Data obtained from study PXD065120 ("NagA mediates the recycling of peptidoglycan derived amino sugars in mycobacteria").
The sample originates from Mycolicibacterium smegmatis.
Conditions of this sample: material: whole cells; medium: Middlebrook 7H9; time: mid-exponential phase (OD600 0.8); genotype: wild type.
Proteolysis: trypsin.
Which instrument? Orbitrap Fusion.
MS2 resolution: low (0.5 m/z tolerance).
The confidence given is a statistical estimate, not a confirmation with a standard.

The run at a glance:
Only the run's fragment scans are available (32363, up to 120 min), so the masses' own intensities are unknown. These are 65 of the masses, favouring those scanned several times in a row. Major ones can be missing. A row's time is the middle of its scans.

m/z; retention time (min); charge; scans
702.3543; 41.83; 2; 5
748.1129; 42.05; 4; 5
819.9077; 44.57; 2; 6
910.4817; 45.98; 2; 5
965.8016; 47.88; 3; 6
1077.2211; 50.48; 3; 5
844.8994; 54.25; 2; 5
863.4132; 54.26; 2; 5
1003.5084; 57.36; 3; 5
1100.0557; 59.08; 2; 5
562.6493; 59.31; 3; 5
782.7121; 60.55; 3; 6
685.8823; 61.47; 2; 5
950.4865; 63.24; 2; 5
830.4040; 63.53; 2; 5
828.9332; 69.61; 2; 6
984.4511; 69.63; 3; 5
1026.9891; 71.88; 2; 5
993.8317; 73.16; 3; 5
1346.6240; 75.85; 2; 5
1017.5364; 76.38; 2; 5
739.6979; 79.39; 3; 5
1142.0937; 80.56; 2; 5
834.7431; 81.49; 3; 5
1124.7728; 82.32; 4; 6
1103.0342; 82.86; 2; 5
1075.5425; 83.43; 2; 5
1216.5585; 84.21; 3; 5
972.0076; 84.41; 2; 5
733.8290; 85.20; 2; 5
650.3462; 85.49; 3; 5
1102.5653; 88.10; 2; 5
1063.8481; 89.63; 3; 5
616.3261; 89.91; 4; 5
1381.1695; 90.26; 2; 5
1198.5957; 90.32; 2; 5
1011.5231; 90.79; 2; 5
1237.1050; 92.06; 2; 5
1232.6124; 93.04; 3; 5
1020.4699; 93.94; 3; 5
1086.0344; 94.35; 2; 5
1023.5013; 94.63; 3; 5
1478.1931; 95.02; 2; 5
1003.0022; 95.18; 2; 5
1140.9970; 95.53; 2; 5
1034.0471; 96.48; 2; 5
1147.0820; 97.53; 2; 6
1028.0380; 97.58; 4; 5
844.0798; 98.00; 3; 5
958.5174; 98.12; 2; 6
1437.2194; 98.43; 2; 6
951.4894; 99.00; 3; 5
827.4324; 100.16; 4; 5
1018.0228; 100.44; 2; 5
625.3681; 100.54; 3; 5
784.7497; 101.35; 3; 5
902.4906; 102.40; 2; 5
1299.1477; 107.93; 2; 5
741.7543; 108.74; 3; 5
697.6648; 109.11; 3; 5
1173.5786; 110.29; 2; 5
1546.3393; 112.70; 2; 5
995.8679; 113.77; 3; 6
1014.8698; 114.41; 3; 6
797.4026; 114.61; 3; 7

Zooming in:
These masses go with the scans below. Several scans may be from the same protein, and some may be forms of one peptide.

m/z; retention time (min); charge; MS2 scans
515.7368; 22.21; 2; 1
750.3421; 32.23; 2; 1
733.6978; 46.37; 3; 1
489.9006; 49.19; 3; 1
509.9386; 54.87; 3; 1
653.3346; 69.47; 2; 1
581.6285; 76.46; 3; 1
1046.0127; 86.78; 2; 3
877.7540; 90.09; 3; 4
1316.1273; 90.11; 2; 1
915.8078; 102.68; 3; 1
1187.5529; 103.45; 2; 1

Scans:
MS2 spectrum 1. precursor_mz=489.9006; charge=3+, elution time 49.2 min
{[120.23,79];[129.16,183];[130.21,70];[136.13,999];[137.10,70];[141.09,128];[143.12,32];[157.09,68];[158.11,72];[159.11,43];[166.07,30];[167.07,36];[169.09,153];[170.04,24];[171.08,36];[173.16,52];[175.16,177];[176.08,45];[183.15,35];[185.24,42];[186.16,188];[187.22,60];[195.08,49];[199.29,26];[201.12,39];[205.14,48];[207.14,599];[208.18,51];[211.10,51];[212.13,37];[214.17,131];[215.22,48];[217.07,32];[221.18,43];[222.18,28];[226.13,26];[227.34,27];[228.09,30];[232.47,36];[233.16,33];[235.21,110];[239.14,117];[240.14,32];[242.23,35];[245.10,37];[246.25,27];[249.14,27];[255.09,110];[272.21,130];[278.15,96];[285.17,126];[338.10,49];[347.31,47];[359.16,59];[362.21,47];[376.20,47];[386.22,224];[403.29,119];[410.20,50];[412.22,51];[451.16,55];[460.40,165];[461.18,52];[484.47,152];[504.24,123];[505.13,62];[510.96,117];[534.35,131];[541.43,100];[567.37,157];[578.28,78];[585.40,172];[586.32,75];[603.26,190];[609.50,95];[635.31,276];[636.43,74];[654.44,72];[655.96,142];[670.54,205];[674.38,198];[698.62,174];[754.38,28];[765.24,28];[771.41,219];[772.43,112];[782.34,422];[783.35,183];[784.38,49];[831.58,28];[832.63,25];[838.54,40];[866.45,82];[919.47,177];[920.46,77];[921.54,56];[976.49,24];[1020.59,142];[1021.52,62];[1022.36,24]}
First choice: AYNVTHFTMMPR - 0.99
From: Epoxide hydrolase (MSMEI_5509, I7GFL3)
Interpreted peaks:
m/z 136.13: immonium Y
m/z 207.14: a2
m/z 782.34: y6
m/z 635.31: y5
m/z 386.22: y3-NH3
m/z 783.35: y6 M+1
m/z 175.16: y1
m/z 919.47: y7
m/z 460.40: y7++
m/z 1020.59: y8
m/z 534.35: y4
m/z 272.21: y2
m/z 403.29: y3
m/z 510.96: y8++
m/z 235.21: b2
m/z 920.46: y7 M+1
m/z 636.43: y5 M+1
m/z 158.11: y1-NH3
m/z 1021.52: y8 M+1

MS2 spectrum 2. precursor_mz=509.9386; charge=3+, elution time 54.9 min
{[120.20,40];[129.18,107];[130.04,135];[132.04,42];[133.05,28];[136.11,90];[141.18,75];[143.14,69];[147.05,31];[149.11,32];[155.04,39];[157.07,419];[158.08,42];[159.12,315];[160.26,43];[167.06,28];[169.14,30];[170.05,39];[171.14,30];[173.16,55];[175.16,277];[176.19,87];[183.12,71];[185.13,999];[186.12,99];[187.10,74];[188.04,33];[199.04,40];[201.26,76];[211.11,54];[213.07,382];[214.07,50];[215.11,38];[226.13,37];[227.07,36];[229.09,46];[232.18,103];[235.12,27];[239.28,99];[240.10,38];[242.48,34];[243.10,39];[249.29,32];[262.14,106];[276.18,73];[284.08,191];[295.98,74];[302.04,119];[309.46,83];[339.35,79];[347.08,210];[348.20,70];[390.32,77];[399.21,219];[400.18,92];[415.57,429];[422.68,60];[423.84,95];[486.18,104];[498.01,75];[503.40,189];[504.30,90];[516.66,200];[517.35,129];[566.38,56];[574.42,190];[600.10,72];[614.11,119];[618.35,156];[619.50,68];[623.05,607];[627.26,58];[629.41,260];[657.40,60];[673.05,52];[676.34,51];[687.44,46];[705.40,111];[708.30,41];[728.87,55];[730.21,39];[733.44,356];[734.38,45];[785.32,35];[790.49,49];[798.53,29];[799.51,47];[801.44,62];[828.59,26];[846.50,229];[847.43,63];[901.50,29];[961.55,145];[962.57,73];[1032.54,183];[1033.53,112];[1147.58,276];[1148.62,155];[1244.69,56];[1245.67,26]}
First choice: IAVPDADLDDLKSR - 0.99
From: Epoxide hydrolase (MSMEI_5509, I7GFL3)
Interpreted peaks:
m/z 185.13: b2
m/z 623.05: y11++
m/z 415.57: y11+++
m/z 157.07: a2 or y1-H2O
m/z 733.44: y6
m/z 175.16: y1
m/z 1147.58: y10
m/z 846.50: y7
m/z 516.66: y9++
m/z 284.08: b3 or b6++
m/z 574.42: y10++
m/z 503.40: y4
m/z 1032.54: y9
m/z 618.35: y5
m/z 1148.62: y10 M+1
m/z 961.55: y8
m/z 1033.53: y9 M+1
m/z 262.14: y2
m/z 423.84: y7++
m/z 390.32: y3
m/z 962.57: y8 M+1
m/z 619.50: y5 M+1
m/z 847.43: y7 M+1
m/z 1244.69: y11
m/z 734.38: y6 M+1
m/z 1245.67: y11 M+1

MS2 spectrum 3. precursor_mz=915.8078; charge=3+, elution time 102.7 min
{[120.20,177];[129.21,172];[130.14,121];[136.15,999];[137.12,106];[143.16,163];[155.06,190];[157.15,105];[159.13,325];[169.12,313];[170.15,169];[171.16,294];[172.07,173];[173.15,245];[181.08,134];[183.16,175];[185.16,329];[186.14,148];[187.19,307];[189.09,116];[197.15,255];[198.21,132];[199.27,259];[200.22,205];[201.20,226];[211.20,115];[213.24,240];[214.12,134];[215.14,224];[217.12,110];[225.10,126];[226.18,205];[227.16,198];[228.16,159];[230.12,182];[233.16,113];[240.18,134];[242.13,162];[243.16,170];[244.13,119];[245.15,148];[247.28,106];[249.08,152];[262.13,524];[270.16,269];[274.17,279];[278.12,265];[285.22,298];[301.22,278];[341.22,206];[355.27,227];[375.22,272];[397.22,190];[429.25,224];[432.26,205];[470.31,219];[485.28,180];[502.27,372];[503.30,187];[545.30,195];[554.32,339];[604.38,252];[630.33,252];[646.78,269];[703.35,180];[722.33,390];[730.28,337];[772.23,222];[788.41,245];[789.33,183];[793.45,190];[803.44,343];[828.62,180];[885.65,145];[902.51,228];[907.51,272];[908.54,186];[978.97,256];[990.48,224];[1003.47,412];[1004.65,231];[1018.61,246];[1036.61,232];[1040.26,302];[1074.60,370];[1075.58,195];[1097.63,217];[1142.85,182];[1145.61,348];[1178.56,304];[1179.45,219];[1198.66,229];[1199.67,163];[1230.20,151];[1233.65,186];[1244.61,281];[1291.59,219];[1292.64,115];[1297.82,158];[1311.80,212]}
First choice: VSTSSTLNDALDVMLTSSHGVVVVTGR - 0.90
From: ABC-type quaternary amine transporter (MSMEG_2926, A0QWF7)
Interpreted peaks:
m/z 722.33: y14++
m/z 159.13: a2
m/z 169.12: b2-H2O
m/z 187.19: b2
m/z 375.22: b4
m/z 270.16: b3-H2O
m/z 630.33: y6
m/z 1198.66: y12
m/z 215.14: y2-NH3
m/z 1097.63: y11
m/z 1311.80: y13
m/z 432.26: y4
m/z 545.30: b6-H2O or b11++
m/z 1142.85: y22++
m/z 1199.67: y12 M+1
m/z 885.65: y17++
m/z 157.15: y1-H2O

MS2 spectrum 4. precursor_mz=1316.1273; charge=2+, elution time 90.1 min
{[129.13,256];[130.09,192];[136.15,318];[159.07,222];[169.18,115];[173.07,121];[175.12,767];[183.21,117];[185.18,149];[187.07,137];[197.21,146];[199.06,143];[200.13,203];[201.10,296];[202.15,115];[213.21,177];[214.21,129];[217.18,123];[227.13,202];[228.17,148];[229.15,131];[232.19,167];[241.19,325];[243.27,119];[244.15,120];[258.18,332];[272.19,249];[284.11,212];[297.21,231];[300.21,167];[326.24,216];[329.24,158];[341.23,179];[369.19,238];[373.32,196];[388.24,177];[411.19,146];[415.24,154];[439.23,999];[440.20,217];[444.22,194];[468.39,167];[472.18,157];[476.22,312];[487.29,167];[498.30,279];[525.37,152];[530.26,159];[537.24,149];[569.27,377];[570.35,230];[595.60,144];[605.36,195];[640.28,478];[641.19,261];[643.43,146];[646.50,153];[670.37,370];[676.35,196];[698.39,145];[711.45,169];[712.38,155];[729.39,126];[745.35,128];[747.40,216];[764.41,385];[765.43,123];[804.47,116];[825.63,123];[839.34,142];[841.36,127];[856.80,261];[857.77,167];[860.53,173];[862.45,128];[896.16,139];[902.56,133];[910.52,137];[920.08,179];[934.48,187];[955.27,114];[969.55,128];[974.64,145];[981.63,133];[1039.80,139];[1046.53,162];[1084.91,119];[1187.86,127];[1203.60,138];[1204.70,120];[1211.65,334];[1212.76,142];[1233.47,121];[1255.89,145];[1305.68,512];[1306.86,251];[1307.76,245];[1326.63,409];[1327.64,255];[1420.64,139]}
First choice: TRWPEPETVDDWGQGIPLDYTR - 0.99
From: Epoxide hydrolase (MSMEI_5509, I7GFL3)
Interpreted peaks:
m/z 439.23: y3
m/z 175.12: y1
m/z 1305.68: y11
m/z 1326.63: b11
m/z 764.41: y6
m/z 670.37: b5
m/z 1211.65: b10
m/z 258.18: b2
m/z 241.19: b2-NH3
m/z 136.15: immonium Y
m/z 1327.64: b11 M+1
m/z 1306.86: y11 M+1
m/z 159.07: immonium W
m/z 440.20: y3 M+1
m/z 747.40: y6-NH3
m/z 444.22: b3
m/z 934.48: y8
m/z 537.24: y4-NH3
m/z 1212.76: b10 M+1
m/z 1420.64: y12
m/z 981.63: y17++
m/z 969.55: a8
m/z 765.43: y6 M+1

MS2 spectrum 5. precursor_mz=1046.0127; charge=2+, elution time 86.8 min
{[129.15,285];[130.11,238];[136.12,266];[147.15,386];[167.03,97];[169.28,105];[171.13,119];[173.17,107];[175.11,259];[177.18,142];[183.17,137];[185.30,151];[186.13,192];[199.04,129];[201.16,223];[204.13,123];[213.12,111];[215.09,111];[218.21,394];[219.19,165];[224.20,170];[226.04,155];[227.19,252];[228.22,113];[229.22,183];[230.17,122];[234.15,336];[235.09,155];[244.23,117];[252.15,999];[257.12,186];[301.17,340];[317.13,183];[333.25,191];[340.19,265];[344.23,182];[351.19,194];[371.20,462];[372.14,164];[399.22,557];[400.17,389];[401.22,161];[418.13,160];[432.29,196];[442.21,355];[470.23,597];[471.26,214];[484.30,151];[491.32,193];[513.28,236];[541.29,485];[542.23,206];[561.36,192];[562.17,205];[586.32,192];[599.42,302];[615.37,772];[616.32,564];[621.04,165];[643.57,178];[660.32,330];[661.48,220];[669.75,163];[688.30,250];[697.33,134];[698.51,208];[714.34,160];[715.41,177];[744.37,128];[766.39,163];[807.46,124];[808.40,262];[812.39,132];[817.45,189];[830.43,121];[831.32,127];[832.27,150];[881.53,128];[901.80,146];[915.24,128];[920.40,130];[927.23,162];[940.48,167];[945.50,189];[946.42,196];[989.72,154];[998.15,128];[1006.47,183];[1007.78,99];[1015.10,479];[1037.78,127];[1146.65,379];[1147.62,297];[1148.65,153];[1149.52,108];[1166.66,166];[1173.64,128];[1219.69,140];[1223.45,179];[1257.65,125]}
First choice: GGHFAAFEQPELFVEDVAK - 0.99
From: Epoxide hydrolase (MSMEI_5509, I7GFL3)
Interpreted peaks:
m/z 252.15: b3
m/z 470.23: b5
m/z 399.22: b4
m/z 541.29: b6
m/z 371.20: a4
m/z 218.21: y2
m/z 147.15: y1
m/z 1146.65: y10
m/z 442.21: a5
m/z 234.15: b3-H2O
m/z 660.32: y6
m/z 1147.62: y10 M+1
m/z 129.15: y1-H2O
m/z 688.30: b7
m/z 513.28: a6
m/z 201.16: y2-NH3
m/z 471.26: b5 M+1
m/z 542.23: b6 M+1
m/z 432.29: y4
m/z 561.36: y5
m/z 945.50: b9
m/z 817.45: b8
m/z 317.13: y3
m/z 224.20: a3
m/z 920.40: y8 or y16++
m/z 1257.65: y11-NH3
m/z 807.46: y7

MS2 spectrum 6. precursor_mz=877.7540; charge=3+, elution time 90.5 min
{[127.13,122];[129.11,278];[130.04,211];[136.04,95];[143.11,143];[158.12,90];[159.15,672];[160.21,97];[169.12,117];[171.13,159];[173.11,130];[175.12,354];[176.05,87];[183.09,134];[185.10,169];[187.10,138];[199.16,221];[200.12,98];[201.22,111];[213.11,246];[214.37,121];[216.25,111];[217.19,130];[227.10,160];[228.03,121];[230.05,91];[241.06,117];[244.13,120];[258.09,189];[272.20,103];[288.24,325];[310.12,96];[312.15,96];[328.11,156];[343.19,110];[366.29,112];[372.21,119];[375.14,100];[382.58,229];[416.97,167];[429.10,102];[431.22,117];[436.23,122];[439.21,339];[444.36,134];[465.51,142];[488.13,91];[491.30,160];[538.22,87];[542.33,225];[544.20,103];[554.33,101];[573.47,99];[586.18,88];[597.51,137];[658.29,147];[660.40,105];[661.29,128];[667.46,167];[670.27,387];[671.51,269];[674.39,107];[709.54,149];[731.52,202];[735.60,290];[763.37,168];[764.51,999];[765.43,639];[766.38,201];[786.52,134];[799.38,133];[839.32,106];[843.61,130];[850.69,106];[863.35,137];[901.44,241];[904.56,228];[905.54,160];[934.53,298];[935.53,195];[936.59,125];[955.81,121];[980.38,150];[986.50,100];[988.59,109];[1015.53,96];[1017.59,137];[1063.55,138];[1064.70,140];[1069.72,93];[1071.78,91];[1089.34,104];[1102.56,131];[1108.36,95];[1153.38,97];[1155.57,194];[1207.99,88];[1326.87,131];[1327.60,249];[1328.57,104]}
Same neutral mass as scan 4, at another charge and at about the same time. The peaks in common include that scan's b5, y1, y3, y6 and y8.
First choice: TRWPEPETVDDWGQGIPLDYTR - 0.90
From: Epoxide hydrolase (MSMEI_5509, I7GFL3)
Interpreted peaks:
m/z 764.51: y6
m/z 159.15: immonium W
m/z 765.43: y6 M+1
m/z 670.27: b5
m/z 175.12: y1
m/z 439.21: y3
m/z 934.53: y8
m/z 935.53: y8 M+1
m/z 258.09: b2 or y2-H2O
m/z 667.46: y5
m/z 1102.56: y10-NH3
m/z 554.33: y4
m/z 136.04: immonium Y
m/z 158.12: y1-NH3

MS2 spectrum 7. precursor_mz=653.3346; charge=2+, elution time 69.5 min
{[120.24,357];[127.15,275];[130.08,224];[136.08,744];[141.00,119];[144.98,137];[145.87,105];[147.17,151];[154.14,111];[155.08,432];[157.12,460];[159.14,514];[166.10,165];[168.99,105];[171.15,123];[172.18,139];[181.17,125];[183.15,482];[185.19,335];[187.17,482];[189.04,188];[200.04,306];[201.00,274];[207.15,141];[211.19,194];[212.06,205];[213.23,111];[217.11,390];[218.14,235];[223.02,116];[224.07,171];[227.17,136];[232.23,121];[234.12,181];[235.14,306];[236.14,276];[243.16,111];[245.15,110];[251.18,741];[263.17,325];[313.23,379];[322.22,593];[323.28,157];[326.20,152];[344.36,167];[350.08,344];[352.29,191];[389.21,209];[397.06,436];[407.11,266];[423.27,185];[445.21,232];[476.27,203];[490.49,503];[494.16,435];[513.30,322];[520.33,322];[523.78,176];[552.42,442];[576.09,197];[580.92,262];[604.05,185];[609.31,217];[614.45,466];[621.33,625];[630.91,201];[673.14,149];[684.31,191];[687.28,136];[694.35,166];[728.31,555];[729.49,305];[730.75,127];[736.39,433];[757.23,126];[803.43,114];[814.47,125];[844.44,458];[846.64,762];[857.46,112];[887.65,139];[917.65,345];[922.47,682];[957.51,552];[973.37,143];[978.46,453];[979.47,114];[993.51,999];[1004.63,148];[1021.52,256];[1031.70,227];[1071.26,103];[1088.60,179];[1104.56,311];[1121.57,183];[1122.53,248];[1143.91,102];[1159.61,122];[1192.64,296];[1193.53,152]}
First choice: IAQAWDTLMTR - 0.99
From: Epoxide hydrolase (MSMEI_5509, I7GFL3)
Interpreted peaks:
m/z 993.51: y8
m/z 922.47: y7
m/z 621.33: y5
m/z 159.14: immonium W
m/z 157.12: a2
m/z 736.39: y6
m/z 313.23: b3
m/z 185.19: b2
m/z 520.33: y4
m/z 1192.64: y10
m/z 407.11: y3
m/z 389.21: y3-H2O
m/z 1121.57: y9
m/z 1193.53: y10 M+1

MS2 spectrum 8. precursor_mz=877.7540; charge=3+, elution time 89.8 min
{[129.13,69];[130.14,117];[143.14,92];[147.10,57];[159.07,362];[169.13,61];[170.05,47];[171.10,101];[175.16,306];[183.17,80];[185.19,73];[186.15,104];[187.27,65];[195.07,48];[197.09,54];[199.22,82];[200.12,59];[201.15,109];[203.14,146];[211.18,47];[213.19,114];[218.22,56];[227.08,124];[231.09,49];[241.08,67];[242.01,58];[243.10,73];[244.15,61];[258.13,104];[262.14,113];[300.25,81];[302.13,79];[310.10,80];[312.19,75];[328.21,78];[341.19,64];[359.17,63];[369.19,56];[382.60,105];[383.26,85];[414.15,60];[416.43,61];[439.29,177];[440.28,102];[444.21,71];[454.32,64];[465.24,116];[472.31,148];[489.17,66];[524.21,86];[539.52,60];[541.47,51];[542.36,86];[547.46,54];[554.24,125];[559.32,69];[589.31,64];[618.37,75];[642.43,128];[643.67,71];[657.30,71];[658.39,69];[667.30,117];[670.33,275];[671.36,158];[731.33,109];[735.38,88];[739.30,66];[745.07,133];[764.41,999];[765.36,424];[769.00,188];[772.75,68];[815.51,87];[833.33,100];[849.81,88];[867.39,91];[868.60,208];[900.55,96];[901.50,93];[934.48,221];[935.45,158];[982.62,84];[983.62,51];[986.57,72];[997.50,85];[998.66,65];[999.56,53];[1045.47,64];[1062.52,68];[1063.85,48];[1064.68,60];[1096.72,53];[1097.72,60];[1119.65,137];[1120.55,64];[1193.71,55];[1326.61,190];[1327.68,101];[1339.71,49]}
Same precursor as scan 6. Shared peaks include scan 6's b5, y1, y3, y4, y5, y6 and y8.
First choice: TRWPEPETVDDWGQGIPLDYTR - 0.99
From: Epoxide hydrolase (MSMEI_5509, I7GFL3)
Interpreted peaks:
m/z 764.41: y6
m/z 765.36: y6 M+1
m/z 159.07: immonium W
m/z 175.16: y1
m/z 670.33: b5
m/z 934.48: y8
m/z 868.60: y15++
m/z 1326.61: b11
m/z 439.29: y3
m/z 935.45: y8 M+1
m/z 671.36: b5 M+1
m/z 1119.65: y10
m/z 554.24: y4
m/z 667.30: y5
m/z 258.13: b2
m/z 1327.68: b11 M+1
m/z 849.81: b14++
m/z 997.50: b8
m/z 444.21: b3
m/z 1062.52: y9
m/z 998.66: b8 M+1
m/z 1120.55: y10 M+1

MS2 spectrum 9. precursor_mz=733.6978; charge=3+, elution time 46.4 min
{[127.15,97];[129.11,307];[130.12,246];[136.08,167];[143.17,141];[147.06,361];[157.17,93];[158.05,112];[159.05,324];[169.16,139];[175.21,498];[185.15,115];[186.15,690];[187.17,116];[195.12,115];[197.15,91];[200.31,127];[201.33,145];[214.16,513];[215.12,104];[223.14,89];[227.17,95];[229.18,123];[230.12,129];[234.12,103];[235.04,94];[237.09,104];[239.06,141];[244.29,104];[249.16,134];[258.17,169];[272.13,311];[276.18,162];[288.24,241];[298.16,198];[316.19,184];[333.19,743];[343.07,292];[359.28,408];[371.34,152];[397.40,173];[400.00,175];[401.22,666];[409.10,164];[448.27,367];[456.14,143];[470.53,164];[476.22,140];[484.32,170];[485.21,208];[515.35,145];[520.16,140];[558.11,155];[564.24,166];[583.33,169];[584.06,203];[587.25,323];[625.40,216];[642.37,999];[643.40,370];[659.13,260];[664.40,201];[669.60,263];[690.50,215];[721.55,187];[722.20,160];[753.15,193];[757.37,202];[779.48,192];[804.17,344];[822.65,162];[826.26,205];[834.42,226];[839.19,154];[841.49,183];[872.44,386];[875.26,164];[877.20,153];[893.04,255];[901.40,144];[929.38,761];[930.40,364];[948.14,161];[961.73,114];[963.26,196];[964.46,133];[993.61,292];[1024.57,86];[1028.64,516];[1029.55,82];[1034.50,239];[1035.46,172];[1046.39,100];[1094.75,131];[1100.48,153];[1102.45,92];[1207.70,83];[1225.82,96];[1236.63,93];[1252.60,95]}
First choice: NVELHEAAVAHVGDDPADAIR - 0.99
From: ABC-type quaternary amine transporter (MSMEG_2926, A0QWF7)
Interpreted peaks:
m/z 642.37: y6
m/z 929.38: y9
m/z 186.15: a2
m/z 1028.64: y10
m/z 214.16: b2
m/z 175.21: y1
m/z 359.28: y3
m/z 872.44: y8
m/z 643.40: y6 M+1
m/z 930.40: y9 M+1
m/z 804.17: y16++
m/z 993.61: y19++
m/z 288.24: y2
m/z 625.40: y6-NH3
m/z 757.37: y7
m/z 664.40: b13++
m/z 779.48: b15++
m/z 397.40: b7++
m/z 583.33: y11++
m/z 157.17: y1-H2O
m/z 1236.63: y12
m/z 197.15: b2-NH3
m/z 1029.55: y10 M+1

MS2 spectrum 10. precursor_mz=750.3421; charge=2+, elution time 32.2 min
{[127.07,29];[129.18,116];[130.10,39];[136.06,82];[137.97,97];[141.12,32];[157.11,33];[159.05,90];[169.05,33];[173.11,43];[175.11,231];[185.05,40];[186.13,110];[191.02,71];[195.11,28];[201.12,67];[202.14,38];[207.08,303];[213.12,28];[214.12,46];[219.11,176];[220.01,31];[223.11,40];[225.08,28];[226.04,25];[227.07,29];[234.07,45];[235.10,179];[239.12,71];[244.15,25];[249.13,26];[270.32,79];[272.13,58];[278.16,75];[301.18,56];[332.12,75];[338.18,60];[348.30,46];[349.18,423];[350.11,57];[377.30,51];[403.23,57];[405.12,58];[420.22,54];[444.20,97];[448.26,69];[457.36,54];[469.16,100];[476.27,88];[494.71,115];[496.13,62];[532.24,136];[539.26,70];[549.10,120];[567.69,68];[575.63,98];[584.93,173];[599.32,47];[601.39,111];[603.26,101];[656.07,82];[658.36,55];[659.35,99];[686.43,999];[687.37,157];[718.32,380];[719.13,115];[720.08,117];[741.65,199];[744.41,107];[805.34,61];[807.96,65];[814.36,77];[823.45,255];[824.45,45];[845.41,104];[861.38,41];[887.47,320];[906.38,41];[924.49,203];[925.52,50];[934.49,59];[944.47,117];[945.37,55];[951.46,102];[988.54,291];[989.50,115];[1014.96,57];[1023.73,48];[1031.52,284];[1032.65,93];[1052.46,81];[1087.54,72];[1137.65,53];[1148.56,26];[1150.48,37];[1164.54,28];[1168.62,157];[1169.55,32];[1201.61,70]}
Relative to scan 1, the neutral mass is about 31.99 Da heavier. Recurring here: that scan's b2, y1 and y2. Shifted by that mass, divided by the ion's charge: that scan's y6 to 814.36, y7 to 951.46, y7++ to 476.27, y8 to 1052.46.
First choice: AYNVTHFTM[Oxidation]M[Oxidation]PR - 0.99
From: Epoxide hydrolase (MSMEI_5509, I7GFL3)
Interpreted peaks:
m/z 686.43: b6
m/z 349.18: b3
m/z 207.08: a2
m/z 175.11: y1
m/z 741.65: precursor-H2O++
m/z 235.10: b2
m/z 687.37: b6 M+1
m/z 532.24: b5-NH3
m/z 951.46: y7
m/z 476.27: y7++
m/z 136.06: immonium Y
m/z 1052.46: y8
m/z 814.36: y6
m/z 332.12: b3-NH3
m/z 448.26: b4
m/z 805.34: a7
m/z 934.49: b8
m/z 272.13: y2
m/z 350.11: b3 M+1
m/z 658.36: a6
m/z 420.22: a4
m/z 157.11: y1-H2O

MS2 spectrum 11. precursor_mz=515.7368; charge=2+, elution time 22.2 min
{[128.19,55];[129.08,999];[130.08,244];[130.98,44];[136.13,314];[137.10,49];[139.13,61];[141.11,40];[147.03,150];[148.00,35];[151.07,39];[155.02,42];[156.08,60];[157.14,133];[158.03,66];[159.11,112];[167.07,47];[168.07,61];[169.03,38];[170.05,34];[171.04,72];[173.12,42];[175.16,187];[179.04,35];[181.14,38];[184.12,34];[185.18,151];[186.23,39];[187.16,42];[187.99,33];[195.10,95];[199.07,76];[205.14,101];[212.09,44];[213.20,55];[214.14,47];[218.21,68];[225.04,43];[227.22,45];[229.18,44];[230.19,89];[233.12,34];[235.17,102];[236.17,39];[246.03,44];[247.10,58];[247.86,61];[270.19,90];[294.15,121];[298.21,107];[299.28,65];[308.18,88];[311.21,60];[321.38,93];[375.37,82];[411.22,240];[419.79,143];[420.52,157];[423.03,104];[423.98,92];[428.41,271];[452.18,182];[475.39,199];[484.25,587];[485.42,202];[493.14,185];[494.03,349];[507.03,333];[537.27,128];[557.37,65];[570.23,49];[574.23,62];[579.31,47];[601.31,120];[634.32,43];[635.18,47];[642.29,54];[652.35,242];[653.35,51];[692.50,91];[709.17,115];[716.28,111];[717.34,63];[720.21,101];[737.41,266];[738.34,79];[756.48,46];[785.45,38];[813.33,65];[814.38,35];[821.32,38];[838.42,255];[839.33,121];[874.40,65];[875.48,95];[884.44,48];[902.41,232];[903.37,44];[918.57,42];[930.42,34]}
First choice: KWDSGYM[Oxidation]K - 0.99
From: Epoxide hydrolase (MSMEI_5509, I7GFL3)
Interpreted peaks:
m/z 129.08: y1-H2O
m/z 507.03: precursor-H2O++
m/z 136.13: immonium Y
m/z 737.41: b6
m/z 902.41: y7
m/z 147.03: y1
m/z 294.15: y2
m/z 601.31: y5
m/z 159.11: immonium W
m/z 716.28: y6
m/z 298.21: b2-NH3
m/z 738.34: b6 M+1
m/z 717.34: y6 M+1
m/z 574.23: b5
m/z 903.37: y7 M+1

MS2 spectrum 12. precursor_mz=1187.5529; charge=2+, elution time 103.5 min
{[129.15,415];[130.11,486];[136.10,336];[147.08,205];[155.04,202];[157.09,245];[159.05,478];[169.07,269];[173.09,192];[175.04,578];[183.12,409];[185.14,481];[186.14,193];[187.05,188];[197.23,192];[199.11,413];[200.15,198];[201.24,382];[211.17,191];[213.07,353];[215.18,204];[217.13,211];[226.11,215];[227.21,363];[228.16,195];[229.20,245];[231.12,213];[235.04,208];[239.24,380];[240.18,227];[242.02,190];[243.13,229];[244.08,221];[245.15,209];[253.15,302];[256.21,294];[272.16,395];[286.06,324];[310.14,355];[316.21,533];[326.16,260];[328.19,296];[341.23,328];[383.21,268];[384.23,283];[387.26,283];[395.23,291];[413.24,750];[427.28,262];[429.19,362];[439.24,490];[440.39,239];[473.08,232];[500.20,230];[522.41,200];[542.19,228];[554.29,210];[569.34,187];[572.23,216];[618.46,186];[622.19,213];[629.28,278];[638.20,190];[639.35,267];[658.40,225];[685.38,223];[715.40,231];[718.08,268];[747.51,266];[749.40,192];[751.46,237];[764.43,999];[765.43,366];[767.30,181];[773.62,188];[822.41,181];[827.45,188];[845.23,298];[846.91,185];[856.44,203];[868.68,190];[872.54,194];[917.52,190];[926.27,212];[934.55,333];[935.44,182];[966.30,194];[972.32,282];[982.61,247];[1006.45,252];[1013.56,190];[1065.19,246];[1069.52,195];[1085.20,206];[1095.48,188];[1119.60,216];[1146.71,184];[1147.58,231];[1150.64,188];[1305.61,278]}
Compared with scan 4, this peptide measures about 257.15 Da lighter. Recurring here: scan 4's y1, y3, y6, y8 and y11. Shifted by that mass: scan 4's b5 to 413.24 (b3 here), b11 to 1069.52 (b9 here).
First choice: WPEPETVDDWGQGIPLDYTR - 0.90
From: Epoxide hydrolase (MSMEI_5509, I7GFL3)
Interpreted peaks:
m/z 764.43: y6
m/z 413.24: b3
m/z 175.04: y1
m/z 439.24: y3
m/z 765.43: y6 M+1
m/z 136.10: immonium Y
m/z 934.55: y8
m/z 256.21: a2
m/z 395.23: b3-H2O
m/z 1305.61: y11
m/z 639.35: b5
m/z 157.09: y1-H2O
m/z 1119.60: y10
m/z 554.29: y4
m/z 1069.52: b9
m/z 868.68: y15++
m/z 917.52: y8-NH3
m/z 935.44: y8 M+1

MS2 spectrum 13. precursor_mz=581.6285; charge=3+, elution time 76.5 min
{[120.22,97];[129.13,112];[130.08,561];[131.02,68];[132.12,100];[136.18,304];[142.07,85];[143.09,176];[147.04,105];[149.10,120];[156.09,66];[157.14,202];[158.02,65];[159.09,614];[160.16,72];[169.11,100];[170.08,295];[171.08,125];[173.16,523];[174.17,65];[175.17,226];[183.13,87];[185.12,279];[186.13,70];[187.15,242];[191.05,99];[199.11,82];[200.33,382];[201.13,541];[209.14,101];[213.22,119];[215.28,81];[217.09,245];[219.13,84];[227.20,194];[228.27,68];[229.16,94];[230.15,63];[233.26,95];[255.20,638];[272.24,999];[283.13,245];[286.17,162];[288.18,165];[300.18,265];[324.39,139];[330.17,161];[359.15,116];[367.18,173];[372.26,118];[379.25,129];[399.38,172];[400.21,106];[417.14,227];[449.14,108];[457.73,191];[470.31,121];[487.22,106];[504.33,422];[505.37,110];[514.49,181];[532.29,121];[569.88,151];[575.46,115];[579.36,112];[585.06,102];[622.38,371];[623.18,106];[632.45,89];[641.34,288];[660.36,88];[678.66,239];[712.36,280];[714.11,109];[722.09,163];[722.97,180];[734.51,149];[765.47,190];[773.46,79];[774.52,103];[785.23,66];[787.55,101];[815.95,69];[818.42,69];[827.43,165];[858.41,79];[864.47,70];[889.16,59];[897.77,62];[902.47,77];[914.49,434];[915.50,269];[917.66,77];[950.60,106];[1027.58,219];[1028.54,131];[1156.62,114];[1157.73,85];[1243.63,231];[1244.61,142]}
First choice: WLSLSELSDAHSLER - 0.99
From: ABC-type quaternary amine transporter (MSMEG_2926, A0QWF7)
Interpreted peaks:
m/z 272.24: a2
m/z 159.09: immonium W
m/z 914.49: y8
m/z 504.33: y4
m/z 622.38: y11++
m/z 641.34: y5
m/z 712.36: y6
m/z 915.50: y8 M+1
m/z 300.18: b2
m/z 1243.63: y11
m/z 417.14: y3
m/z 175.17: y1
m/z 1027.58: y9
m/z 157.14: y1-H2O
m/z 457.73: y8++
m/z 514.49: y9++
m/z 827.43: y7
m/z 286.17: y2-H2O
m/z 1244.61: y11 M+1
m/z 1028.54: y9 M+1
m/z 1156.62: y10
m/z 505.37: y4 M+1
m/z 209.14: y3++
m/z 1157.73: y10 M+1
m/z 785.23: b14++

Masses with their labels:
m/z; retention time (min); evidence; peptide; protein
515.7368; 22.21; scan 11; KWDSGYM[Oxidation]K; Epoxide hydrolase (I7GFL3)
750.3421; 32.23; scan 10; AYNVTHFTM[Oxidation]M[Oxidation]PR; Epoxide hydrolase (I7GFL3)
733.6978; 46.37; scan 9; NVELHEAAVAHVGDDPADAIR; ABC-type quaternary amine transporter (A0QWF7)
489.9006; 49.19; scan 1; AYNVTHFTMMPR; Epoxide hydrolase (I7GFL3)
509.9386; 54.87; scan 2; IAVPDADLDDLKSR; Epoxide hydrolase (I7GFL3)
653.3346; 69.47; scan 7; IAQAWDTLMTR; Epoxide hydrolase (I7GFL3)
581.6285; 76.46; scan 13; WLSLSELSDAHSLER; ABC-type quaternary amine transporter (A0QWF7)
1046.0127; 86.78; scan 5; GGHFAAFEQPELFVEDVAK; Epoxide hydrolase (I7GFL3)
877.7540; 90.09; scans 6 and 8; TRWPEPETVDDWGQGIPLDYTR; Epoxide hydrolase (I7GFL3)
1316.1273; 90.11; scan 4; TRWPEPETVDDWGQGIPLDYTR; Epoxide hydrolase (I7GFL3)
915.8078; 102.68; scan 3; VSTSSTLNDALDVMLTSSHGVVVVTGR; ABC-type quaternary amine transporter (A0QWF7)
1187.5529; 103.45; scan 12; WPEPETVDDWGQGIPLDYTR; Epoxide hydrolase (I7GFL3)

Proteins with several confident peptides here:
- Scans 1, 2, 4, 5, 6, 7, 8, 10, 11 and 12: 7 peptides of Epoxide hydrolase (MSMEI_5509, I7GFL3). These scans cover residues 11-24, 28-49, 149-159, 223-230 and 334-364 of its 370 residues.
- Scans 3, 9 and 13: 3 peptides of ABC-type quaternary amine transporter (MSMEG_2926, A0QWF7). These scans cover residues 273-293, 315-329 and 339-365 of its 394 residues.